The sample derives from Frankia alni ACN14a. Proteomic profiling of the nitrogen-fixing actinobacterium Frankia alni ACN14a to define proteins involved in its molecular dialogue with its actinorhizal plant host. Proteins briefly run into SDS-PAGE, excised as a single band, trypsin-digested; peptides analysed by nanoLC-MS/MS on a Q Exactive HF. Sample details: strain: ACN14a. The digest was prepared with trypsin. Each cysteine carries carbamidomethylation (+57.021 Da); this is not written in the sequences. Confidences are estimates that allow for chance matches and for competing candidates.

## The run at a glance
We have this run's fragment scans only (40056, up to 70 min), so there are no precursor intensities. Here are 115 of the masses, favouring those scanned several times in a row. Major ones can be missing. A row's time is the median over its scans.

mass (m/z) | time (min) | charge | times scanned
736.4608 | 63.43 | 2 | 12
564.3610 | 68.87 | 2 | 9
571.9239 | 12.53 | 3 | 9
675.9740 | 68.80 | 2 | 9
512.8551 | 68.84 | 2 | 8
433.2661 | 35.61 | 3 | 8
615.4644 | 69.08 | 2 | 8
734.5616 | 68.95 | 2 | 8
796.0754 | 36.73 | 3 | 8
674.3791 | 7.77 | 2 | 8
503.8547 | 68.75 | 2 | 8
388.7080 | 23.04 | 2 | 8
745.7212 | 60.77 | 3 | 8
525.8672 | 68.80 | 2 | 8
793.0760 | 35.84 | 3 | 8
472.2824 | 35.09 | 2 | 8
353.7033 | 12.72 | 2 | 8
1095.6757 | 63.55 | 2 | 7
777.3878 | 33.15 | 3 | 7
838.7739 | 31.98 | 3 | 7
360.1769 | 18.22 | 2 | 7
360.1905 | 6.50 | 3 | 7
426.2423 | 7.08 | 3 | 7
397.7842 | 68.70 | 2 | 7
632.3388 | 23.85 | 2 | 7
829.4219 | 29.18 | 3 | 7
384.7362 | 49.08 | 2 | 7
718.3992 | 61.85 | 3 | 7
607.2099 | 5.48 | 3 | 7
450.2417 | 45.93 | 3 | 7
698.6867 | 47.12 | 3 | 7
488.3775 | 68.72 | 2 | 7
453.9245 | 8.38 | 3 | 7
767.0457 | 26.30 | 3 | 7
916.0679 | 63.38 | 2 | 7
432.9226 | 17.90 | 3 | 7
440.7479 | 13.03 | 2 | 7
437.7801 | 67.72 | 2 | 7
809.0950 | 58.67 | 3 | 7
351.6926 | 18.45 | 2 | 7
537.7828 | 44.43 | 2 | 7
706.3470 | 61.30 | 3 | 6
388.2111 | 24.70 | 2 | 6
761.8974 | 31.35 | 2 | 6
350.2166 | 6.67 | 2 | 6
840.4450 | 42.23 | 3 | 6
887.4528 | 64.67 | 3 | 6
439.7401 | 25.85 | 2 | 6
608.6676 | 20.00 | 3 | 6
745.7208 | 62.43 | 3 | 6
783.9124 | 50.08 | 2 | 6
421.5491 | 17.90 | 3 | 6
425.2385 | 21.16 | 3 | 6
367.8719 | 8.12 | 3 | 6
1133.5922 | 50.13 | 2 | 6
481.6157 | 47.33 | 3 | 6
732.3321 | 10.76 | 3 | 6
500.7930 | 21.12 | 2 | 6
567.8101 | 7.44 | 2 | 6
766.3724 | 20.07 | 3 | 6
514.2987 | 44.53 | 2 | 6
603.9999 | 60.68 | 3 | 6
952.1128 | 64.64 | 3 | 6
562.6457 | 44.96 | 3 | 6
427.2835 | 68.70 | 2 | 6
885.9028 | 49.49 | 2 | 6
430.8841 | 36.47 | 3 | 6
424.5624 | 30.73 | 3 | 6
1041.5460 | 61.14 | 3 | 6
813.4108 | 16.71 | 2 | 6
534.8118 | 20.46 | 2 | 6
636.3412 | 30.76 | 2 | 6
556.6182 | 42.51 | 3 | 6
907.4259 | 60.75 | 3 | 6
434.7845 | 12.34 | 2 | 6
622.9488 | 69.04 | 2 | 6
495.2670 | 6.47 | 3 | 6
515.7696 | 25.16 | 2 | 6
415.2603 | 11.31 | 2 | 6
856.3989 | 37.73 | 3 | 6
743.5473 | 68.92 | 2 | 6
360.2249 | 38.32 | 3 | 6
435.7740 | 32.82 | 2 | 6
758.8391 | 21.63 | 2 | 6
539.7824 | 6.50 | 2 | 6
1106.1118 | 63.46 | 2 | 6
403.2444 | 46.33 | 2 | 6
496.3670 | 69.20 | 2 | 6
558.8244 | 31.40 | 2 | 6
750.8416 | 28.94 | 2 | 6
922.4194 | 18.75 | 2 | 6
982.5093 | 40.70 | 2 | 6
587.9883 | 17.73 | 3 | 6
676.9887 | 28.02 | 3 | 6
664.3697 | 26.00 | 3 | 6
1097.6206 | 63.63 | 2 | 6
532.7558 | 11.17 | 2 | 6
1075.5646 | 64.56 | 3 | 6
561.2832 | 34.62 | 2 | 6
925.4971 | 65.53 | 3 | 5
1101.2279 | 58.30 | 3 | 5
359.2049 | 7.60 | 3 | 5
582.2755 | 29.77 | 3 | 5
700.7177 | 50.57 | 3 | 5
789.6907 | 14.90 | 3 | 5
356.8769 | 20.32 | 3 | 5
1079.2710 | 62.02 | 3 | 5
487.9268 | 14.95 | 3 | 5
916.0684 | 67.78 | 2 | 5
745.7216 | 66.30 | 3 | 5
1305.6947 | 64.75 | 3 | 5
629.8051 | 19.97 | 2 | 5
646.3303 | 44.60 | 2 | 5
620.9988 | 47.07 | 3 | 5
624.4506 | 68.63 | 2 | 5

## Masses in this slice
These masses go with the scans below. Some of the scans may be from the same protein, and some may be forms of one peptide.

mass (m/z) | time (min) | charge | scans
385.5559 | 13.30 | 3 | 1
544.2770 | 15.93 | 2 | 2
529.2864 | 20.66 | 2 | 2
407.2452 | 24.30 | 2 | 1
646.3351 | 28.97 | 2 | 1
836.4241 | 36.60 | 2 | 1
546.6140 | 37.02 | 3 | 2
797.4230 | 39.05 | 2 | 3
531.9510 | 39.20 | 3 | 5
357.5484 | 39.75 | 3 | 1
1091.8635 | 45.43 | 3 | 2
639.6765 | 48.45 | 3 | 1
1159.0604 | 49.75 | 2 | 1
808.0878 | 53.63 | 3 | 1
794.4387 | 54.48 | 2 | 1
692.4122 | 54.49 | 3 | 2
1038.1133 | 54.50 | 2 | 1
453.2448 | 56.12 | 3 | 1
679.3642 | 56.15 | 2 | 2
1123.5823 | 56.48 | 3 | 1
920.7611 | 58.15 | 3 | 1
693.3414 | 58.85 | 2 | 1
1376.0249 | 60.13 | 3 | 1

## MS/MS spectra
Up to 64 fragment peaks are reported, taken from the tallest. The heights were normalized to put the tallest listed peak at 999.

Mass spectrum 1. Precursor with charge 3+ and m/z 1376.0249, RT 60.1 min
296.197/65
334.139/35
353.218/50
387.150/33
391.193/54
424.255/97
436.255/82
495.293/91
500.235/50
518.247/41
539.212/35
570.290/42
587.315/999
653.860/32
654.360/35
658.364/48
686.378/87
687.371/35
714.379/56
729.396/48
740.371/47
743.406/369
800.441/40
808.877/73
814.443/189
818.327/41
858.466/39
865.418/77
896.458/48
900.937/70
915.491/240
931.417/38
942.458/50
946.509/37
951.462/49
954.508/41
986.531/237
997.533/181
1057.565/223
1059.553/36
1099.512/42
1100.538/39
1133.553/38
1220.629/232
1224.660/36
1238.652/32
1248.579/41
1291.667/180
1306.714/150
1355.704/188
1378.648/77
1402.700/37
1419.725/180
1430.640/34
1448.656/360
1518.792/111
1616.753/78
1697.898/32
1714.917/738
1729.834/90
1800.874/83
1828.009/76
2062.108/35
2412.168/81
Annotated peaks: {"y3 +ESR": 391.19, "y5 +PV": 587.32, "y6 +V": 686.38, "y7 +G": 743.41, "y8 +A": 814.44, "y9 +T": 915.49, "y10 +A": 986.53, "y11 +A": 1057.57, "y12 +Y": 1220.63, "y13 +A": 1291.67, "y14 +Q": 1419.73, "y15 +V": 1518.79, "y17 +PV": 1714.92, "y18 +L": 1828.01, "y20 +SF": 2062.11, "b5": 518.25, "b10": 1133.55, "b11 +D": 1248.58, "b13 +EA": 1448.66, "b15 +PA": 1616.75, "b15(2+)": 808.88, "b16 +L": 1729.83, "b16(2+)": 865.42, "b17 +A": 1800.87, "b17(2+)": 900.94, "b18(2+) +T": 951.46, "b22": 2412.17, "y5-NH3": 570.29, "y14-NH3": 1402.70, "y17-NH3": 1697.90, "b4-H2O": 387.15, "b5-H2O": 500.24, "b13-H2O": 1430.64, "b18-H2O(2+)": 942.46, "internal-PVV": 296.20, "internal-APAL": 353.22, "internal-PVVQ": 424.26, "internal-PVVQA": 495.29}
Candidate: TDSTIIYTHTDEAPALATYSFLPVVQAYAATAGVPVESR
Confidence: 0.99
Protein: Isocitrate dehydrogenase [NADP] (icd, Q0RKL6)

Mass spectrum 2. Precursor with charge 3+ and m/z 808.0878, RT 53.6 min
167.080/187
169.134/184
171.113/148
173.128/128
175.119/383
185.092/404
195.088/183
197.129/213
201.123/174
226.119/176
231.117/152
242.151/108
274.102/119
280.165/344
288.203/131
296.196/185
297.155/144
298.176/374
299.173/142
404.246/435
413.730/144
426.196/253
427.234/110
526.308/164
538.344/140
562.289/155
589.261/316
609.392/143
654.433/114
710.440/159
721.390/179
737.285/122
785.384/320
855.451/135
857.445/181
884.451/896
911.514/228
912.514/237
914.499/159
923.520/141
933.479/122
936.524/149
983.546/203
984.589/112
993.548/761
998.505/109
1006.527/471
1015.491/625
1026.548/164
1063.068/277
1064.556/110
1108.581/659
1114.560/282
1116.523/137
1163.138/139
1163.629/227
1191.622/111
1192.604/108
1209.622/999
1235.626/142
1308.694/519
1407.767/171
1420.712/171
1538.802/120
Annotated peaks: {"y1 +R": 175.12, "y2 +L": 288.20, "y4 +HL": 538.34, "y7(2+) +PTA": 404.25, "y8 +E": 936.52, "y9 +G": 993.55, "y10 +D": 1108.58, "y11 +T": 1209.62, "y12 +V": 1308.69, "y13 +V": 1407.77, "y14 +M": 1538.80, "b5": 589.26, "b7 +PV": 785.38, "b8 +V": 884.45, "b9 +M": 1015.49, "b10 +V": 1114.56, "y11-H2O": 1191.62, "y11-NH3": 1192.60, "internal-PV-CO": 169.13, "internal-VT-CO": 173.13, "internal-PV": 197.13, "internal-VT": 201.12, "internal-PQ": 226.12, "internal-VM": 231.12, "internal-TDG": 274.10, "internal-PVV": 296.20, "internal-PQA": 297.16, "internal-PQAE": 426.20, "internal-PVVMV": 526.31}
Candidate: YPQAEPVVMVVTDGEPTAHLLR
Confidence: 0.99
Protein: VWFA domain-containing protein (FRAAL6215, Q0RCI6)

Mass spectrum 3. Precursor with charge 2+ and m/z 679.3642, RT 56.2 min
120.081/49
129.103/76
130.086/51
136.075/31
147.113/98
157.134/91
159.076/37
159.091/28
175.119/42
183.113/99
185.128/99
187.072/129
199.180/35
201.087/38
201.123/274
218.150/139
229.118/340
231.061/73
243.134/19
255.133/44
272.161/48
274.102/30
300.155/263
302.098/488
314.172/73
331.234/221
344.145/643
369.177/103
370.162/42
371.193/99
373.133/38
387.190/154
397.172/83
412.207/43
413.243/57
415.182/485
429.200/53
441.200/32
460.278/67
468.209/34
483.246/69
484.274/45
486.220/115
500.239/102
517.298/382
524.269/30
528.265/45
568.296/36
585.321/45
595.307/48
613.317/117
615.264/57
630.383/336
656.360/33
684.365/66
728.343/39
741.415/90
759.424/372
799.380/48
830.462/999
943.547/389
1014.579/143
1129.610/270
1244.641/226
Annotated peaks: {"y1 +K": 147.11, "y2 +A": 218.15, "y3 +L": 331.23, "y4 +E": 460.28, "y5 +G": 517.30, "y6 +L": 630.38, "y7 +E": 759.42, "y8 +A": 830.46, "y9 +L": 943.55, "y10 +A": 1014.58, "y11 +D": 1129.61, "y12 +D": 1244.64, "b2 +ID": 229.12, "b3 +D": 344.15, "b4 +A": 415.18, "b5 +L": 528.27, "b7 +AE": 728.34, "y1-H2O": 129.10, "y1-NH3": 130.09, "y7-H2O": 741.42, "b4-H2O": 397.17, "a2": 201.12, "a4": 387.19, "internal-AL-CO": 157.13, "internal-DA-CO": 159.08, "internal-AL": 185.13, "internal-DA": 187.07, "internal-AE": 201.09, "internal-DD": 231.06, "internal-EL": 243.13, "internal-DAL": 300.16, "internal-DDA": 302.10, "internal-LAE": 314.17, "internal-DALA": 371.19, "internal-ELGE": 429.20}
Candidate: IDDALAELGELAK
Confidence: 0.99
Protein: Isocitrate dehydrogenase [NADP] (icd, Q0RKL6)

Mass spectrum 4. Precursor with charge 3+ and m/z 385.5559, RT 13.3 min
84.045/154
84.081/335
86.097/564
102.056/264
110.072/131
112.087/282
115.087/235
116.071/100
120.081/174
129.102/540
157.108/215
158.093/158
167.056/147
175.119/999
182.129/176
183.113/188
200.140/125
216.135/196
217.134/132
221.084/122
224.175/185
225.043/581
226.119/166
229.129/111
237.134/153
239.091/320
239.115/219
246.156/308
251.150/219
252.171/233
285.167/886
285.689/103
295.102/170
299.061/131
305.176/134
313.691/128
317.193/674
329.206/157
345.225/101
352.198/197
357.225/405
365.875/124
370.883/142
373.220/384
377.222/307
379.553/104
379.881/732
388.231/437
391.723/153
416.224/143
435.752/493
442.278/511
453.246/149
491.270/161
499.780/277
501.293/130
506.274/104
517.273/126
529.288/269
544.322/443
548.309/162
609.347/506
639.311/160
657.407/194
Annotated peaks: none
Candidate: unassigned

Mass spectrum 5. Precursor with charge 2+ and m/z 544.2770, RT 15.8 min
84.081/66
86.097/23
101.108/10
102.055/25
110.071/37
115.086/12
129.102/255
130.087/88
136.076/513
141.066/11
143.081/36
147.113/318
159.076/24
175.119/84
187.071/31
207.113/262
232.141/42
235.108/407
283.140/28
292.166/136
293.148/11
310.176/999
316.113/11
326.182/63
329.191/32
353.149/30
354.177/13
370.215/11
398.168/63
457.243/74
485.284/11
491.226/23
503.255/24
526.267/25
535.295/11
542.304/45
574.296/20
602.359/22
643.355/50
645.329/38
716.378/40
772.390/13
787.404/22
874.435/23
Annotated peaks: {"y1 +R": 175.12, "y2 +G": 232.14, "y5 +GVD": 503.26, "y6 +A": 574.30, "y7 +A": 645.33, "y8 +A": 716.38, "y9 +A": 787.40, "y10 +S": 874.44, "b2 +AA": 143.08, "b4-H2O": 283.14, "b5-H2O": 354.18, "a2": 115.09}
Candidate: AAASAAAAGVDGR
Confidence: 0.90
Protein: SAM-dependent methyltransferase (FRAAL3775, Q0RJ94)

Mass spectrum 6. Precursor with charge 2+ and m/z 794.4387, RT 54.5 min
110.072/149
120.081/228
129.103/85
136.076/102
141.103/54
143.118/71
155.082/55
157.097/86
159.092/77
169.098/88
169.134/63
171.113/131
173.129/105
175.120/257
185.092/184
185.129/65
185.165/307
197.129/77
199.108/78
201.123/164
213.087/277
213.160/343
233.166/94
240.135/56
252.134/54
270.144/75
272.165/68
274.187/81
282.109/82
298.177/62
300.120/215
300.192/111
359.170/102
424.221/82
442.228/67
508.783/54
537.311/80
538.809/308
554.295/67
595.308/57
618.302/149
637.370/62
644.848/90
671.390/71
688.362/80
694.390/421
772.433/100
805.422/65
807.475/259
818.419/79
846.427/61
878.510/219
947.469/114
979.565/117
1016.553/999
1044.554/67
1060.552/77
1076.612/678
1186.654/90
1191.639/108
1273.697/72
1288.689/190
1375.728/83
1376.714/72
Annotated peaks: {"y1 +R": 175.12, "y5": 637.37, "y6 +G": 694.39, "y7 +L": 807.48, "y8 +A": 878.51, "y9 +T": 979.57, "y10 +P": 1076.61, "y10(2+)": 538.81, "y11 +D": 1191.64, "y12 +P": 1288.69, "y12(2+)": 644.85, "y13 +S": 1375.73, "y13(2+)": 688.36, "b2 +VL": 213.16, "b3 +S": 300.19, "a2": 185.17, "internal-LG-CO": 143.12, "internal-SP-CO": 157.10, "internal-LG": 171.11, "internal-LS-CO": 173.13, "internal-SP": 185.09, "internal-AL": 185.13, "internal-PT": 199.11, "internal-LS": 201.12, "internal-PD": 213.09, "internal-PTA-H2O": 252.13, "internal-PTA": 270.14, "internal-SPD-H2O": 282.11, "internal-LSP": 298.18, "internal-SPD": 300.12, "internal-PDPTAL": 595.31, "imm. Y": 136.08}
Candidate: VLSPDPTALGSYVIR
Confidence: 0.99
Protein: VWFA domain-containing protein (FRAAL6215, Q0RCI6)

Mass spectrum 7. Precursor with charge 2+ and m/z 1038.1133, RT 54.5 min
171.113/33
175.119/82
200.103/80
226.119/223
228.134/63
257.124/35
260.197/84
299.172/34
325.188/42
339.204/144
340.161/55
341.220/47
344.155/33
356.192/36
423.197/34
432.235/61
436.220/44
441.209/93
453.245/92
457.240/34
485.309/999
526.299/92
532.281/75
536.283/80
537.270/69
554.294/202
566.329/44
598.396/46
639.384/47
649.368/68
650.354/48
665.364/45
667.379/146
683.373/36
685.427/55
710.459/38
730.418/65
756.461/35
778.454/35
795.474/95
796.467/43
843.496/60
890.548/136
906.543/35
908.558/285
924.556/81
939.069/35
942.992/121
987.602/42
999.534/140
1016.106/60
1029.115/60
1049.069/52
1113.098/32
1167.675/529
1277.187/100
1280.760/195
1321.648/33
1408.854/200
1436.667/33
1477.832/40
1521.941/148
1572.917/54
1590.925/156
Annotated peaks: {"y2 +LK": 260.20, "y4 +PQ": 485.31, "y5 +I": 598.40, "y6 +S": 685.43, "y7 +A": 756.46, "y8 +S": 843.50, "y11 +PNI": 1167.68, "y12 +L": 1280.76, "y13 +K": 1408.85, "y14 +I": 1521.94, "y18(2+)": 939.07, "y19(2+) +P": 987.60, "b5": 441.21, "b6 +I": 554.29, "b7 +I": 667.38, "b8 +K": 795.47, "b9 +L": 908.56, "b15": 1477.83, "b16 +I": 1590.93, "b5-H2O": 423.20, "b6-H2O": 536.28, "b6-NH3": 537.27, "b7-H2O": 649.37, "b7-NH3": 650.35, "b8-NH3": 778.45, "b9-H2O": 890.55, "b15-H2O(2+)": 730.42, "b16-H2O": 1572.92, "a2": 171.11, "a3": 228.13, "a6": 526.30, "a7": 639.38, "precursor-H2O(2+)": 1029.12, "internal-PQ": 226.12, "internal-ANI": 299.17, "internal-LPN": 325.19, "internal-IPQ": 339.20, "internal-PGAN": 340.16, "internal-NII": 341.22, "internal-GANI": 356.19, "internal-PGANI": 453.25, "internal-PGANII": 566.33}
Candidate: TPGANIIKLPNISASIPQLK
Confidence: 0.99
Protein: Isocitrate dehydrogenase [NADP] (icd, Q0RKL6)

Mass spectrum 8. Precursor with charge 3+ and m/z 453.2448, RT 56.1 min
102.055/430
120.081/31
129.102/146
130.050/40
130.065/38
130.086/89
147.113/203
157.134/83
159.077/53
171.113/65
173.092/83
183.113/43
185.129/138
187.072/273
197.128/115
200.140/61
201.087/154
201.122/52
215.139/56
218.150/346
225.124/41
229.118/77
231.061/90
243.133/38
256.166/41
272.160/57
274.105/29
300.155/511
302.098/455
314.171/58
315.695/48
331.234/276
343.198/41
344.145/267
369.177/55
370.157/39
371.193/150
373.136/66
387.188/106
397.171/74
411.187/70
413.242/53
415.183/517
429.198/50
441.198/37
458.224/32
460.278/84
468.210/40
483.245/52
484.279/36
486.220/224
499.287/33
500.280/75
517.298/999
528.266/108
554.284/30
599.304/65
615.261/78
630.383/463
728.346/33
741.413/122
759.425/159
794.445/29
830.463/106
The same neutral mass as scan 3, at another charge and at about the same time. Recurring here: scan 3's y1, y2, y3, y4, y5, y6, y7 and y8.
Annotated peaks: {"y1 +K": 147.11, "y2 +A": 218.15, "y3 +L": 331.23, "y4 +E": 460.28, "y5 +G": 517.30, "y6 +L": 630.38, "y6(2+)": 315.70, "y7 +E": 759.43, "y8 +A": 830.46, "b2 +ID": 229.12, "b3 +D": 344.15, "b4 +A": 415.18, "b5 +L": 528.27, "b6 +A": 599.30, "b7 +E": 728.35, "y1-H2O": 129.10, "y1-NH3": 130.09, "y2-H2O": 200.14, "y5-H2O": 499.29, "y7-H2O": 741.41, "b4-H2O": 397.17, "a2": 201.12, "a4": 387.19, "internal-AL-CO": 157.13, "internal-DA-CO": 159.08, "internal-LG": 171.11, "internal-AE-CO": 173.09, "internal-AL": 185.13, "internal-DA": 187.07, "internal-AE": 201.09, "internal-EL-CO": 215.14, "internal-EL-H2O": 225.12, "internal-DD": 231.06, "internal-EL": 243.13, "internal-ALA": 256.17, "internal-DAL": 300.16, "internal-DDA": 302.10, "internal-LAE": 314.17, "internal-DALA": 371.19, "internal-LGEL": 413.24, "internal-ELGE": 429.20, "imm. E": 102.06}
Candidate: IDDALAELGELAK
Confidence: 0.99
Protein: Isocitrate dehydrogenase [NADP] (icd, Q0RKL6)

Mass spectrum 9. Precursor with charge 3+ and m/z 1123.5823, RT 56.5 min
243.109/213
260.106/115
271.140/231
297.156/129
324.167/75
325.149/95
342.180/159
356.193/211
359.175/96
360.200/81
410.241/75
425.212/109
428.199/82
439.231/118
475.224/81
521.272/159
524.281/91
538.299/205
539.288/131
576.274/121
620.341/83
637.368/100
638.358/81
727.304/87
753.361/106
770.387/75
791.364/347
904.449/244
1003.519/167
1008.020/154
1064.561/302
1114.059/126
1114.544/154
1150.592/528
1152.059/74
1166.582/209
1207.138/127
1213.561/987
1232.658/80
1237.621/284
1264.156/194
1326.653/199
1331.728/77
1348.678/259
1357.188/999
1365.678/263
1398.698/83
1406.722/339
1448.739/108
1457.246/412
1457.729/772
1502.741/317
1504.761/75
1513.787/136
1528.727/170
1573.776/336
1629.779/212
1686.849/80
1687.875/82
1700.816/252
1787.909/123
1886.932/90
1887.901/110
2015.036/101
Annotated peaks: {"y6": 576.27, "y8 +SQ": 791.36, "y9 +I": 904.45, "y10 +V": 1003.52, "y11 +Y": 1166.58, "y12 +A": 1237.62, "y13 +Q": 1365.68, "y14 +H": 1502.74, "y15 +A": 1573.78, "y16 +I": 1686.85, "y17 +T": 1787.91, "y20 +GGL": 2015.04, "y20(2+)": 1008.02, "y21(2+) +L": 1064.56, "y23(2+) +GD": 1150.59, "y24(2+) +I": 1207.14, "y25(2+) +N": 1264.16, "y27(2+) +GE": 1357.19, "y28(2+) +V": 1406.72, "y29(2+) +T": 1457.25, "y30(2+) +L": 1513.79, "b3 +VNG": 271.14, "b4 +A": 342.18, "b25(2+)": 1232.66, "y27-NH3(2+)": 1348.68, "y29-NH3(2+)": 1448.74, "y30-H2O(2+)": 1504.76, "b4-H2O": 324.17, "b4-NH3": 325.15, "b6-H2O": 538.30, "b6-NH3": 539.29, "b7-H2O": 637.37, "b7-NH3": 638.36, "internal-NGA": 243.11, "internal-NGAL": 356.19}
Candidate: VNGALTVGENIGDLGGLTIAHQAYVISQGGEASR isolated at M+1
Confidence: 0.99
Protein: Zinc metalloendopeptidase (FRAAL4107, Q0RIC1)

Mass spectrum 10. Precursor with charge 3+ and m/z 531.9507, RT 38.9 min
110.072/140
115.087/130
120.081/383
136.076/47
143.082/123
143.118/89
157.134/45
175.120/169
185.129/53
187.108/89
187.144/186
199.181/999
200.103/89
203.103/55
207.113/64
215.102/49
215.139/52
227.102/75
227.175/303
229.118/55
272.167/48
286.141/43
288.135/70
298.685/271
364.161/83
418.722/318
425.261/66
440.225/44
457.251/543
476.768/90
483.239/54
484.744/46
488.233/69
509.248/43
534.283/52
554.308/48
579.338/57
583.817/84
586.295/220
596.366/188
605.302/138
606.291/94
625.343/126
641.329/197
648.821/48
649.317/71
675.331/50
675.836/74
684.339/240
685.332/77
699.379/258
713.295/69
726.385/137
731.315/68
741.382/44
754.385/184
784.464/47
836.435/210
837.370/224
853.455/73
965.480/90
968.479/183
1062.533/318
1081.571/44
Annotated peaks: {"y1 +R": 175.12, "y4 +PGQ": 457.25, "y5 +E": 586.30, "y6 +L": 699.38, "y7 +H": 836.44, "y7(2+)": 418.72, "y8 +E": 965.48, "y8(2+)": 483.24, "y9 +P": 1062.53, "y10(2+) +F": 605.30, "y11(2+) +S": 648.82, "y12(2+) +A": 684.34, "b2 +II": 227.18, "y4-NH3": 440.23, "y12-H2O(2+)": 675.33, "a2": 199.18, "internal-IA-CO": 157.13, "internal-IA": 185.13, "internal-PE": 227.10, "internal-PEH": 364.16, "internal-PEHLE": 606.29, "imm. H": 110.07, "imm. F": 120.08, "y11(2+)+i": 649.32, "y12-H2O(2+)+i": 675.84}
Candidate: IIASFPEHLEPGQR
Confidence: 0.99
Protein: Isocitrate dehydrogenase [NADP] (icd, Q0RKL6)

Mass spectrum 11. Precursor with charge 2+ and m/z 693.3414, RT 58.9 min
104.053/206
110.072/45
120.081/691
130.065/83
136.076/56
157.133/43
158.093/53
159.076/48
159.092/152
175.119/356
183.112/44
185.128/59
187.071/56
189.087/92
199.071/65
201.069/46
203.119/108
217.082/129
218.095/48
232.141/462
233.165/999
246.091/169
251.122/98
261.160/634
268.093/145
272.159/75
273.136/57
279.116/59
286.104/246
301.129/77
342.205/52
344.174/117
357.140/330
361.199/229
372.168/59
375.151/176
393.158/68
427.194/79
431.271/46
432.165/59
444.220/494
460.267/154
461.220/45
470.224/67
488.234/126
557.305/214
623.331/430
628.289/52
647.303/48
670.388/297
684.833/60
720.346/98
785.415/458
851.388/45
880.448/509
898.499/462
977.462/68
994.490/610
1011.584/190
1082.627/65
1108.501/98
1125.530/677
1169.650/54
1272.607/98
Annotated peaks: {"y1 +R": 175.12, "y2 +W": 361.20, "y3 +V": 460.27, "y4 +Y": 623.33, "y6 +WA": 880.45, "y7 +N": 994.49, "y8 +M": 1125.53, "y9 +F": 1272.61, "b2 +LF": 261.16, "y1-NH3": 158.09, "y2-NH3": 344.17, "y7-NH3": 977.46, "y8-NH3": 1108.50, "y9-NH3(2+)": 628.29, "b4-H2O": 488.23, "a2": 233.17, "precursor-NH3(2+)": 684.83, "internal-MN-CO": 218.10, "internal-MN": 246.09, "internal-FM-CO": 251.12, "internal-NW-CO": 273.14, "internal-FM": 279.12, "internal-NW": 301.13, "internal-NWA": 372.17, "internal-FMN": 393.16, "imm. M": 104.05, "imm. F": 120.08, "imm. Y": 136.08, "imm. W": 159.09}
Candidate: LFMNWAYVWR
Confidence: 0.90
Protein: Zinc metalloendopeptidase (FRAAL4107, Q0RIC1)

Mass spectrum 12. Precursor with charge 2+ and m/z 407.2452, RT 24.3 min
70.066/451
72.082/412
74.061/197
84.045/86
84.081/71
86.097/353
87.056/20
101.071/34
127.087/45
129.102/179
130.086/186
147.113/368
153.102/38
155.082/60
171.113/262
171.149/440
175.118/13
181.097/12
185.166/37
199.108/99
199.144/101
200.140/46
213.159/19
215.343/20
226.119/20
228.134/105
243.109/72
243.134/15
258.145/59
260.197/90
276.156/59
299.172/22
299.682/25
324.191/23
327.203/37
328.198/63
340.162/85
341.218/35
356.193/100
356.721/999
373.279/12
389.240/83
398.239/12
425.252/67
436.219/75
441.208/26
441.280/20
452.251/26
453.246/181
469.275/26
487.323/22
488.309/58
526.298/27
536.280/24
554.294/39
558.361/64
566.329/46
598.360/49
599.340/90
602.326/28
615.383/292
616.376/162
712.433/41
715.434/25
Compared with scan 7, this peptide measures about 1261.74 Da lighter. Recurring here: scan 7's b5, b6 and y2. Moved by the same mass: scan 7's y13 to 147.11 (y1 here).
Annotated peaks: {"y1 +K": 147.11, "y2 +I": 260.20, "y3 +I": 373.28, "y4 +N": 487.32, "y5 +A": 558.36, "y6 +G": 615.38, "y7 +P": 712.43, "y7(2+)": 356.72, "b2 +TP": 199.11, "b5 +GAN": 441.21, "b6 +I": 554.29, "y1-H2O": 129.10, "y1-NH3": 130.09, "y6-NH3": 598.36, "y6-NH3(2+)": 299.68, "b2-H2O": 181.10, "b6-H2O": 536.28, "a1": 74.06, "a2": 171.11, "a3": 228.13, "a6": 526.30, "precursor-H2O(2+)": 398.24, "internal-PG-CO": 127.09, "internal-PG": 155.08, "internal-PGA": 226.12, "internal-GAN": 243.11, "internal-ANI": 299.17, "internal-PGAN": 340.16, "internal-NII": 341.22, "internal-GANI": 356.19, "internal-PGANI": 453.25, "internal-PGANII": 566.33, "imm. P": 70.07, "imm. K-NH3": 84.08, "imm. L/I": 86.10, "imm. N": 87.06}
Candidate: TPGANIIK
Confidence: 0.99
Protein: Isocitrate dehydrogenase [NADP] (icd, Q0RKL6)
Another precursor seems to contribute: VVQVLEK/2 at m/z 407.76, with b2 199.14, y2 276.16, b3 327.20, y3 389.24, y4 488.31, y6 715.43

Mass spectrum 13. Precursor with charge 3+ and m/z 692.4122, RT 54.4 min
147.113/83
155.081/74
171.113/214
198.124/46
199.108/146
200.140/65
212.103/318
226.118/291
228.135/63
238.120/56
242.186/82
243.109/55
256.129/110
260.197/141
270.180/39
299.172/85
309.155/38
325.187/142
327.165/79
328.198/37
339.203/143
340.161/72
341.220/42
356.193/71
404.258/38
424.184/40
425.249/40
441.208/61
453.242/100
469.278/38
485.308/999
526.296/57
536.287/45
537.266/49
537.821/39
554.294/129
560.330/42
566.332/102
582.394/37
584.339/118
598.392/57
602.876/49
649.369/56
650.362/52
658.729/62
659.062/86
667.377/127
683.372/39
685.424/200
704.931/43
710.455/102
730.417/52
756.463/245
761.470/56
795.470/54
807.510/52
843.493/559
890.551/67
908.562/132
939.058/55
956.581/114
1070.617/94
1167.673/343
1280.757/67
The same neutral mass as scan 7, at another charge and at about the same time. Shared peaks include scan 7's y4, y5, y6, y7, y8, y11, y12 and y18(2+).
Annotated peaks: {"y1 +K": 147.11, "y2 +L": 260.20, "y4 +PQ": 485.31, "y5 +I": 598.39, "y6 +S": 685.42, "y7 +A": 756.46, "y8 +S": 843.49, "y9 +I": 956.58, "y10 +N": 1070.62, "y11 +P": 1167.67, "y11(2+)": 584.34, "y12 +L": 1280.76, "y13(2+) +K": 704.93, "y14(2+) +I": 761.47, "y18(2+)": 939.06, "y19(3+) +P": 658.73, "b2 +TP": 199.11, "b3 +G": 256.13, "b4 +A": 327.17, "b5 +N": 441.21, "b6 +I": 554.29, "b7 +I": 667.38, "b8 +K": 795.47, "b9 +L": 908.56, "b11(2+) +PN": 560.33, "y2-H2O": 242.19, "b3-H2O": 238.12, "b4-H2O": 309.16, "b5-NH3": 424.18, "b6-H2O": 536.29, "b6-NH3": 537.27, "b7-H2O": 649.37, "b9-H2O": 890.55, "b15-H2O(2+)": 730.42, "a2": 171.11, "a3": 228.14, "a4": 299.17, "a6": 526.30, "internal-PG": 155.08, "internal-PQ-CO": 198.12, "internal-PN": 212.10, "internal-PQ": 226.12, "internal-GAN": 243.11, "internal-LPN": 325.19, "internal-IPQ": 339.20, "internal-PGAN": 340.16, "internal-NII": 341.22, "internal-GANI": 356.19, "internal-PGANII": 566.33, "y19(3+)+i": 659.06}
Candidate: TPGANIIKLPNISASIPQLK
Confidence: 0.99
Protein: Isocitrate dehydrogenase [NADP] (icd, Q0RKL6)

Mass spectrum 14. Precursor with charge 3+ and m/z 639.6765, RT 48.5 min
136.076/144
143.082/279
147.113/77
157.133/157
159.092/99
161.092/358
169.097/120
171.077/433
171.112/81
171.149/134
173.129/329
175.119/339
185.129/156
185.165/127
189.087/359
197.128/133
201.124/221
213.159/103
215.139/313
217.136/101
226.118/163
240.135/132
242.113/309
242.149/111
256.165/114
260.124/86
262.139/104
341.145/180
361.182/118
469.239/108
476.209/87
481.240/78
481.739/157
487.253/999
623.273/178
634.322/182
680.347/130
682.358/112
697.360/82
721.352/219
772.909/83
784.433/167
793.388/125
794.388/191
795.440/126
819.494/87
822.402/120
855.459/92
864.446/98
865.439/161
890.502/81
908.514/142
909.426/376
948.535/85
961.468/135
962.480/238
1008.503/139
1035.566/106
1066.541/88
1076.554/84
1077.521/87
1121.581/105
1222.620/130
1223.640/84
Annotated peaks: {"y1 +K": 147.11, "y2 +D": 262.14, "y4 +PQ": 487.25, "y5 +F": 634.32, "y6 +S": 721.35, "y6(2+)": 361.18, "y7 +T": 822.40, "y8 +S": 909.43, "y9 +V": 1008.50, "y10 +L": 1121.58, "y11 +T": 1222.62, "y12(2+) +H": 680.35, "b2 +ST": 189.09, "b3 +A": 260.12, "b8": 795.44, "b9 +L": 908.51, "y4-H2O": 469.24, "y16-H2O(2+)": 855.46, "b2-H2O": 171.08, "b3-H2O": 242.11, "b9-H2O": 890.50, "a2": 161.09, "internal-AL-CO": 157.13, "internal-AL": 185.13, "internal-LV-CO": 185.17, "internal-TL-H2O": 197.13, "internal-LV": 213.16, "internal-TL": 215.14, "internal-PQ": 226.12, "internal-ALA": 256.17, "internal-PQD": 341.15}
Candidate: STALALHTLVSTSFPQDK isolated at M+1
Confidence: 0.99
Protein: VWFA domain-containing protein (FRAAL6215, Q0RCI6)

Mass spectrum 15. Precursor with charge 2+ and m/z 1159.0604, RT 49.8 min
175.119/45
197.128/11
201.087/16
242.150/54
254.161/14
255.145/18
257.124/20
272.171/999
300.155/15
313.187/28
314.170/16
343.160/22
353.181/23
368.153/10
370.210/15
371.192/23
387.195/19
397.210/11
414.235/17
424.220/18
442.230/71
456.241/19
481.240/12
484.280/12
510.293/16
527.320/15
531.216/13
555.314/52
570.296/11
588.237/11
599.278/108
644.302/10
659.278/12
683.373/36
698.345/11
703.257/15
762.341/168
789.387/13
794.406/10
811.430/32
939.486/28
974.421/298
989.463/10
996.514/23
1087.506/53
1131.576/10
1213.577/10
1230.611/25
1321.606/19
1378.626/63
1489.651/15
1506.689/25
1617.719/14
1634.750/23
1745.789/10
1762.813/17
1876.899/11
Annotated peaks: {"y1 +R": 175.12, "y2 +P": 272.17, "y3 +D": 387.20, "y5 +PD": 599.28, "y6 +Y": 762.34, "y8 +PD": 974.42, "y9 +L": 1087.51, "y11 +YA": 1321.61, "y12 +G": 1378.63, "y13 +Q": 1506.69, "y14 +Q": 1634.75, "y15 +Q": 1762.81, "b3 +AAV": 242.15, "b4 +A": 313.19, "b5 +E": 442.23, "b6 +L": 555.31, "b7 +Q": 683.37, "b8 +Q": 811.43, "b9 +Q": 939.49, "b10 +G": 996.51, "b12 +YA": 1230.61, "y2-H2O": 254.16, "y2-NH3": 255.15, "y13-NH3": 1489.65, "y14-NH3": 1617.72, "y15-NH3": 1745.79, "b5-H2O": 424.22, "b8-NH3": 794.41, "b12-NH3": 1213.58, "a5": 414.24, "a6": 527.32, "internal-AE": 201.09, "internal-QQ": 257.12, "internal-VAE": 300.16, "internal-AEL": 314.17, "internal-ELQ-H2O": 353.18, "internal-LQQ": 370.21, "internal-ELQ": 371.19, "internal-ALPD": 397.21, "internal-PDYPDD": 703.26}
Candidate: AAVAELQQQGYALPDYPDDPR
Confidence: 0.99
Protein: Isocitrate dehydrogenase [NADP] (icd, Q0RKL6)

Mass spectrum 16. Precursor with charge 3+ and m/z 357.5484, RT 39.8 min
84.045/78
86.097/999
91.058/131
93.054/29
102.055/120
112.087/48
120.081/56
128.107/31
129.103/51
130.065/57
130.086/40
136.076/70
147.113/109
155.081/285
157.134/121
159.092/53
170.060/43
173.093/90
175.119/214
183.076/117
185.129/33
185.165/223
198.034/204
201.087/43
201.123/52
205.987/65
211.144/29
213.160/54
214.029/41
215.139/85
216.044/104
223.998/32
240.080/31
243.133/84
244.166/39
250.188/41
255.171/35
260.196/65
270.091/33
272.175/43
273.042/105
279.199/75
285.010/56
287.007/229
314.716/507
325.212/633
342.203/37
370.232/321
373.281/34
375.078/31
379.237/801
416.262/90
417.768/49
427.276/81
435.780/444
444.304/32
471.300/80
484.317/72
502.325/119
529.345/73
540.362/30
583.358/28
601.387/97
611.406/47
Annotated peaks: {"y1 +R": 175.12, "y3 +LR": 444.30, "y4(2+) +L": 279.20, "y5(2+) +A": 314.72, "y6(2+) +E": 379.24, "y7(2+) +L": 435.78, "y8(2+) +A": 471.30, "b2 +EA": 201.09, "y3-NH3": 427.28, "y4-NH3": 540.36, "y6-H2O(2+)": 370.23, "b2-H2O": 183.08, "a1": 102.06, "a2": 173.09, "internal-AL-CO": 157.13, "internal-AL": 185.13, "internal-LE-CO": 215.14, "internal-LE": 243.13, "imm. E-H2O": 84.05, "imm. L/I": 86.10, "imm. R-NH3": 112.09}
Candidate: EALEALLRR
Confidence: 0.99
Protein: VWFA domain-containing protein (FRAAL6215, Q0RCI6)

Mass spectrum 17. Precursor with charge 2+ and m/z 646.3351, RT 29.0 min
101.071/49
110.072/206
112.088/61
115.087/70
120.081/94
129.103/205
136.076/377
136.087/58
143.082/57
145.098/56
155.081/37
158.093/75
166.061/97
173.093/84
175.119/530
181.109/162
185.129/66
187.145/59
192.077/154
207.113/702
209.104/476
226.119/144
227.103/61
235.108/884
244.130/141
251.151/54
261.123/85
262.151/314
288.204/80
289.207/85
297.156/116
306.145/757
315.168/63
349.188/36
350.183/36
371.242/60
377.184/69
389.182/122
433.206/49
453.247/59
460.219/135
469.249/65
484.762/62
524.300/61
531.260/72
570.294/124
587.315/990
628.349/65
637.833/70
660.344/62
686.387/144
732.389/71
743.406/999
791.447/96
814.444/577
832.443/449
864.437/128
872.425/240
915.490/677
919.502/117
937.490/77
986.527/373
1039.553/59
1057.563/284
Against scan 1, this peptide measures about 2834.40 Da lighter. Shared peaks include scan 1's y5, y6, y7, y8, y9, y10 and y11.
Annotated peaks: {"y1 +R": 175.12, "y2 +S": 262.15, "y5 +PVE": 587.32, "y6 +V": 686.39, "y7 +G": 743.41, "y8 +A": 814.44, "y9 +T": 915.49, "y10 +A": 986.53, "y11 +A": 1057.56, "b2 +AY": 235.11, "b3 +A": 306.15, "b4 +A": 377.18, "y1-NH3": 158.09, "y5-NH3": 570.29, "y10-H2O(2+)": 484.76, "y11-H2O": 1039.55, "b5-H2O": 460.22, "b6-H2O": 531.26, "a2": 207.11, "a4": 349.19, "internal-AA-CO": 115.09, "internal-AA": 143.08, "internal-AT-CO": 145.10, "internal-AT-H2O": 155.08, "internal-AT": 173.09, "internal-AAT-H2O": 226.12, "internal-AAT": 244.13, "internal-AATA": 315.17, "imm. R-NH3": 112.09, "imm. Y": 136.08}
Candidate: AYAATAGVPVESR
Confidence: 0.99
Protein: Isocitrate dehydrogenase [NADP] (icd, Q0RKL6)

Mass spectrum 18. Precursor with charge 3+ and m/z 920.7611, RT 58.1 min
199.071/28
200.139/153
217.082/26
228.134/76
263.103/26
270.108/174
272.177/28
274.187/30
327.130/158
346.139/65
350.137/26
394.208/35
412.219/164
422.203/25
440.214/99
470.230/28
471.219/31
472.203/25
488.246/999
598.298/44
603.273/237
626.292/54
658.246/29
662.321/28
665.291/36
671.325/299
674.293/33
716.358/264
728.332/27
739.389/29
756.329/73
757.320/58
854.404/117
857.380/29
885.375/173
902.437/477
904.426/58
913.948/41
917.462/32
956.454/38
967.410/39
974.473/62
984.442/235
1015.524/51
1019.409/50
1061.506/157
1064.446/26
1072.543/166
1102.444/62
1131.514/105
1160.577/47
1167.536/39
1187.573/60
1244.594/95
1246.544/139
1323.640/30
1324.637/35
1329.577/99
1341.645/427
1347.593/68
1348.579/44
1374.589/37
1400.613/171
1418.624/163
Annotated peaks: {"y4": 488.25, "y5 +D": 603.27, "y6 +L": 716.36, "y7 +W": 902.44, "y8 +L": 1015.52, "y9 +G": 1072.54, "y10 +D": 1187.57, "y11 +G": 1244.59, "y12 +P": 1341.65, "y12(2+)": 671.33, "b2 +NL": 228.13, "b4 +DE": 472.20, "b6 +FH": 756.33, "b7 +E": 885.38, "b8 +V": 984.44, "b9 +F": 1131.51, "b10 +D": 1246.54, "b11 +T": 1347.59, "b11(2+)": 674.29, "b12 +A": 1418.62, "y4-NH3": 471.22, "y12-H2O": 1323.64, "y12-H2O(2+)": 662.32, "b8-NH3": 967.41, "b11-H2O": 1329.58, "b11-H2O(2+)": 665.29, "b12-H2O": 1400.61, "a2": 200.14, "a6": 728.33, "a7": 857.38, "a8": 956.45, "internal-DT-H2O": 199.07, "internal-DT": 217.08, "internal-FD": 263.10, "internal-PGD": 270.11, "internal-PGDG": 327.13, "internal-PGDGL": 440.21, "internal-PGDGLW": 626.29, "y12-H2O+i": 1324.64}
Candidate: NLDEFHEVFDTAPGDGLWLDPTDR isolated at M+1
Confidence: 0.99
Protein: Zinc metalloendopeptidase (FRAAL4107, Q0RIC1)

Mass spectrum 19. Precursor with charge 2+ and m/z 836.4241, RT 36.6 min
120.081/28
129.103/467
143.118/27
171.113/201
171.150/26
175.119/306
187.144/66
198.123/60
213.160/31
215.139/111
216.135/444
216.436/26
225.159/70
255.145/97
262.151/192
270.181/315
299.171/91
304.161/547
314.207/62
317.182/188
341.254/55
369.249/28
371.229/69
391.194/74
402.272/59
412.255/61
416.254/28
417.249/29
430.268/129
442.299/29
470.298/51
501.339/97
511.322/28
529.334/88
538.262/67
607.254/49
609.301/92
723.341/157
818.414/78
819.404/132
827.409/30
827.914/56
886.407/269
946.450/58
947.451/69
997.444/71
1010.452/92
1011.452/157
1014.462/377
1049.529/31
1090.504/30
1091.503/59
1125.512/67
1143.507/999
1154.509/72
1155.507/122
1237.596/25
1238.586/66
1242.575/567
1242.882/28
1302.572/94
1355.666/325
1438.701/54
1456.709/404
Annotated peaks: {"y1 +R": 175.12, "y2 +S": 262.15, "y3 +E": 391.19, "y4 +F": 538.26, "y5 +A": 609.30, "y6 +N": 723.34, "y7 +Y": 886.41, "y8 +Q": 1014.46, "y9 +E": 1143.51, "y10 +V": 1242.58, "y11 +L": 1355.67, "y12 +T": 1456.71, "b2 +SK": 216.14, "b3 +T": 317.18, "b4 +L": 430.27, "b5 +V": 529.33, "y8-NH3": 997.44, "y12-H2O": 1438.70, "b2-H2O": 198.12, "b3-H2O": 299.17, "b4-H2O": 412.26, "b5-H2O": 511.32, "a4": 402.27, "a5": 501.34, "precursor-H2O(2+)": 827.41, "precursor-NH3(2+)": 827.91, "internal-TL-CO": 187.14, "internal-LV": 213.16, "internal-TL": 215.14, "internal-TLV": 314.21, "imm. F": 120.08}
Candidate: SKTLVEQYNAFESR
Confidence: 0.99
Protein: Zinc metalloendopeptidase (FRAAL4107, Q0RIC1)

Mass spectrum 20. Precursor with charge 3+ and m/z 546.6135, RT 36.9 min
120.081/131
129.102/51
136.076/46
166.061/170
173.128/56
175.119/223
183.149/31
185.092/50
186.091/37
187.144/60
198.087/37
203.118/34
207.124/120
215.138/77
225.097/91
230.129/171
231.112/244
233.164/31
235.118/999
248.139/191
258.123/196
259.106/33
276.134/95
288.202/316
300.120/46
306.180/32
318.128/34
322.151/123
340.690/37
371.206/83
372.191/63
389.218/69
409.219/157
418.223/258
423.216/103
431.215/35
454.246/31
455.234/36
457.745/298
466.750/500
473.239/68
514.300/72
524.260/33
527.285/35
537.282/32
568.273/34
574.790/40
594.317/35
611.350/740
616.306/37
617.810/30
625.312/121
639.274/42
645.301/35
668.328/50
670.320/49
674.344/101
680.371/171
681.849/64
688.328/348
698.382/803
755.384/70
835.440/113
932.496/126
Annotated peaks: {"y1 +R": 175.12, "y2 +L": 288.20, "y4 +PE": 514.30, "y5 +P": 611.35, "y5(2+)": 306.18, "y6 +S": 698.38, "y7 +H": 835.44, "y7(2+)": 418.22, "y8 +P": 932.50, "y8(2+)": 466.75, "y9(2+) +D": 524.26, "y10(2+) +T": 574.79, "y11(2+) +T": 625.31, "y12(2+) +L": 681.85, "y13(2+) +F": 755.38, "b2 +QF": 276.13, "b3 +L": 389.22, "y6-H2O": 680.37, "y6-H2O(2+)": 340.69, "y7-H2O(2+)": 409.22, "y8-H2O(2+)": 457.75, "y11-H2O(2+)": 616.31, "b2-H2O": 258.12, "b2-NH3": 259.11, "b3-H2O": 371.21, "b3-NH3": 372.19, "b4-NH3": 473.24, "b6-H2O": 688.33, "a2": 248.14, "internal-SP": 185.09, "internal-LT-CO": 187.14, "internal-PH-CO": 207.12, "internal-LT": 215.14, "internal-HS": 225.10, "internal-PH": 235.12, "internal-TTD-H2O": 300.12, "internal-TTD": 318.13, "internal-PHS": 322.15, "internal-LTTD": 431.22, "internal-PHSPPE": 645.30, "imm. F": 120.08}
Candidate: QFLTTDPHSPPELR
Confidence: 0.99
Protein: Zinc metalloendopeptidase (FRAAL4107, Q0RIC1)

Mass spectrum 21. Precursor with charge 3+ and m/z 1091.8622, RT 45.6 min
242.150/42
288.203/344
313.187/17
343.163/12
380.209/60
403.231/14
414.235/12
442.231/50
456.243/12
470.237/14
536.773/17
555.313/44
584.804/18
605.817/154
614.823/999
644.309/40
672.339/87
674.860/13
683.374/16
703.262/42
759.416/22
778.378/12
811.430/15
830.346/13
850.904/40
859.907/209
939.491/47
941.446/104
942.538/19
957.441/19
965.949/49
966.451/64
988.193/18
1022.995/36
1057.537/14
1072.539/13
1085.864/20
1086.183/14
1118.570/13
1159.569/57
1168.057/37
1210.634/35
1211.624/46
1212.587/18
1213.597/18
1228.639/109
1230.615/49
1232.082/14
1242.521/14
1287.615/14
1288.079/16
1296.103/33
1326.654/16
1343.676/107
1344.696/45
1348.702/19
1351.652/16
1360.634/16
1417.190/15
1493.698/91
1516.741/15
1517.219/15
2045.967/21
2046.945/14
Compared with scan 15, the neutral mass is about 956.46 Da heavier. Recurring here: that scan's b3, b4, b5, b6, b7, b8, b9 and b12. Moved by the same mass: that scan's y2 to 1228.64 (y10 here).
Annotated peaks: {"y2 +IR": 288.20, "y3 +D": 403.23, "y6 +AER": 759.42, "y6(2+)": 380.21, "y10": 1228.64, "y10(2+)": 614.82, "y11(2+) +D": 672.34, "y13(2+) +PD": 778.38, "y14(2+) +Y": 859.91, "y16(2+) +PD": 965.95, "y20(2+)": 1168.06, "y21(2+) +Q": 1232.08, "y22(2+) +Q": 1296.10, "y26(2+)": 1516.74, "b3 +AAV": 242.15, "b4 +A": 313.19, "b5 +E": 442.23, "b6 +L": 555.31, "b7 +Q": 683.37, "b8 +Q": 811.43, "b9 +Q": 939.49, "b11 +GY": 1159.57, "b12 +A": 1230.62, "b19": 2045.97, "b27(2+)": 1493.70, "y10-H2O": 1210.63, "y10-NH3": 1211.62, "y10-H2O(2+)": 605.82, "y14-H2O(2+)": 850.90, "y16-NH3(2+)": 957.44, "y22-NH3(2+)": 1287.62, "b12-H2O": 1212.59, "b12-NH3": 1213.60, "b13-NH3": 1326.65, "a5": 414.24, "precursor-H2O(3+)": 1085.86, "precursor-NH3(3+)": 1086.18, "internal-DPRT": 470.24, "internal-PDYPDD": 703.26, "y16(2+)+i": 966.45}
Candidate: AAVAELQQQGYALPDYPDDPRTDAERDIR
Confidence: 0.99
Protein: Isocitrate dehydrogenase [NADP] (icd, Q0RKL6)

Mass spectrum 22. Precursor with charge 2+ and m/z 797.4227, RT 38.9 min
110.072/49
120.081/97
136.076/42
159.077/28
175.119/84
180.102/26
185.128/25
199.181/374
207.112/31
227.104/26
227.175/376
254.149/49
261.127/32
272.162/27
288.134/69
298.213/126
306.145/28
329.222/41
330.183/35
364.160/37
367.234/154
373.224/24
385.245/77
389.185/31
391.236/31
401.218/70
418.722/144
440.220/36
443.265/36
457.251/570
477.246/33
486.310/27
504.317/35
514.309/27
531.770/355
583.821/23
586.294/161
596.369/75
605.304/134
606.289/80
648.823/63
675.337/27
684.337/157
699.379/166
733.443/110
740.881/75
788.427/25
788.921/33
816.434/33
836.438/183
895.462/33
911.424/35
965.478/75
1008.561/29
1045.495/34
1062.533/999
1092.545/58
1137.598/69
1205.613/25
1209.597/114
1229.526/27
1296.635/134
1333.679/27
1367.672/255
The same neutral mass as scan 10, in a different charge state and at about the same time. The peaks in common include scan 10's y6, y7, y7(2+), y8, y9, y10(2+), y11(2+) and y12(2+).
Annotated peaks: {"y1 +R": 175.12, "y4 +PGQ": 457.25, "y5 +E": 586.29, "y6 +L": 699.38, "y7 +H": 836.44, "y7(2+)": 418.72, "y8 +E": 965.48, "y9 +P": 1062.53, "y9(2+)": 531.77, "y10 +F": 1209.60, "y10(2+)": 605.30, "y11 +S": 1296.64, "y11(2+)": 648.82, "y12 +A": 1367.67, "y12(2+)": 684.34, "y13(2+) +I": 740.88, "b2 +II": 227.18, "b3 +A": 298.21, "b4 +S": 385.25, "b8": 895.46, "b9 +L": 1008.56, "b10 +E": 1137.60, "y12-H2O(2+)": 675.34, "b4-H2O": 367.23, "a2": 199.18, "internal-AS": 159.08, "internal-IA": 185.13, "internal-PE": 227.10, "internal-IAS-H2O": 254.15, "internal-IAS": 272.16, "internal-ASF-H2O": 288.13, "internal-ASF": 306.15, "internal-PEH": 364.16, "internal-PEHL": 477.25, "internal-PEHLE": 606.29, "imm. H": 110.07, "imm. F": 120.08}
Candidate: IIASFPEHLEPGQR
Confidence: 0.99
Protein: Isocitrate dehydrogenase [NADP] (icd, Q0RKL6)

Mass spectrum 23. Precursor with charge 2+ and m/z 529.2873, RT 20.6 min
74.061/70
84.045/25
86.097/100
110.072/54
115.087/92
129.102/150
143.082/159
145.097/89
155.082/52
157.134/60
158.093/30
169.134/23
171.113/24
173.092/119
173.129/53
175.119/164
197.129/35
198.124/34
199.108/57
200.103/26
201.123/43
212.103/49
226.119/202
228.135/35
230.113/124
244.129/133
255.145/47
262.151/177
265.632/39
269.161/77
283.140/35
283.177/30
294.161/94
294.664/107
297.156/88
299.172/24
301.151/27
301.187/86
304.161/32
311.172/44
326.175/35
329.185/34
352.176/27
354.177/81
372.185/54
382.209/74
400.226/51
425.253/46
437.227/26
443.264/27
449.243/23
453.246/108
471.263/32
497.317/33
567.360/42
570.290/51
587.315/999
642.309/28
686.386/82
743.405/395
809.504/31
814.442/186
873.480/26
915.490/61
Compared with scan 17, this peptide measures about 234.10 Da lighter. Recurring here: scan 17's y1, y2, y5, y6, y7, y8 and y9.
Annotated peaks: {"y1 +R": 175.12, "y2 +S": 262.15, "y5 +PVE": 587.32, "y5(2+)": 294.16, "y6 +V": 686.39, "y7 +G": 743.41, "y8 +A": 814.44, "y9 +T": 915.49, "b2 +AA": 143.08, "b3 +T": 244.13, "b5 +AG": 372.19, "y1-NH3": 158.09, "y5-NH3": 570.29, "y9-H2O(2+)": 449.24, "b3-H2O": 226.12, "b4-H2O": 297.16, "b5-H2O": 354.18, "b6-H2O": 453.25, "a2": 115.09, "internal-AT-CO": 145.10, "internal-AT-H2O": 155.08, "internal-VP-CO": 169.13, "internal-AT": 173.09, "internal-VP": 197.13, "internal-TAG-H2O": 212.10, "internal-AGV": 228.14, "internal-TAG": 230.11, "internal-ATAG": 301.15, "internal-TAGV": 329.19, "imm. T": 74.06, "imm. E-H2O": 84.05}
Candidate: AATAGVPVESR
Confidence: 0.99
Protein: Isocitrate dehydrogenase [NADP] (icd, Q0RKL6)

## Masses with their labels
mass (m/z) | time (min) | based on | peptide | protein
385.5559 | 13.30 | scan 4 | unknown | -
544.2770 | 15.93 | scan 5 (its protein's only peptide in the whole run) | AAASAAAAGVDGR | SAM-dependent methyltransferase (Q0RJ94) (rests on one peptide)
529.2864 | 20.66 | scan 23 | AATAGVPVESR | icd
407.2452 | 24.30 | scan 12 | TPGANIIK | icd
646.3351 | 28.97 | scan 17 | AYAATAGVPVESR | icd
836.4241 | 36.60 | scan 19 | SKTLVEQYNAFESR | Zinc metalloendopeptidase (Q0RIC1)
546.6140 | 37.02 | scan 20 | QFLTTDPHSPPELR | Zinc metalloendopeptidase (Q0RIC1)
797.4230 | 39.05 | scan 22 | IIASFPEHLEPGQR | icd
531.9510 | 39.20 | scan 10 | IIASFPEHLEPGQR | icd
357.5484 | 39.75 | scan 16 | EALEALLRR | VWFA domain-containing protein (Q0RCI6)
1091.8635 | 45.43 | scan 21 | AAVAELQQQGYALPDYPDDPRTDAERDIR | icd
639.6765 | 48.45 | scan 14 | STALALHTLVSTSFPQDK isolated at M+1 | VWFA domain-containing protein (Q0RCI6)
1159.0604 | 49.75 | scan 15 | AAVAELQQQGYALPDYPDDPR | icd
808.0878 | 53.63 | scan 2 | YPQAEPVVMVVTDGEPTAHLLR | VWFA domain-containing protein (Q0RCI6)
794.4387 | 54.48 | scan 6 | VLSPDPTALGSYVIR | VWFA domain-containing protein (Q0RCI6)
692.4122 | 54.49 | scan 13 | TPGANIIKLPNISASIPQLK | icd
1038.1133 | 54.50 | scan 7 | TPGANIIKLPNISASIPQLK | icd
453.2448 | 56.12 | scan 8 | IDDALAELGELAK | icd
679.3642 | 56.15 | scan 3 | IDDALAELGELAK | icd
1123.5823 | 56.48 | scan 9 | VNGALTVGENIGDLGGLTIAHQAYVISQGGEASR isolated at M+1 | Zinc metalloendopeptidase (Q0RIC1)
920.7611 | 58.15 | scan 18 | NLDEFHEVFDTAPGDGLWLDPTDR isolated at M+1 | Zinc metalloendopeptidase (Q0RIC1)
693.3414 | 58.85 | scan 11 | LFMNWAYVWR | Zinc metalloendopeptidase (Q0RIC1)
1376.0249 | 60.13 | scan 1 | TDSTIIYTHTDEAPALATYSFLPVVQAYAATAGVPVESR | icd

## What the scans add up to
- Scans 1, 3, 7, 8, 10, 12, 13, 15, 17, 21, 22 and 23: 9 peptides of Isocitrate dehydrogenase [NADP] (icd, Q0RKL6). These scans cover residues 2-40 and 48-123 of its 739 residues.
- Scans 2, 6, 14 and 16: 4 peptides of VWFA domain-containing protein (FRAAL6215, Q0RCI6). These scans cover residues 43-51, 496-513, 558-579 and 637-651 of its 664 residues.
- Scans 9, 11, 18, 19 and 20: 5 peptides of Zinc metalloendopeptidase (FRAAL4107, Q0RIC1). These scans cover residues 550-563, 570-603, 609-618, 628-641 and 647-670 of its 674 residues.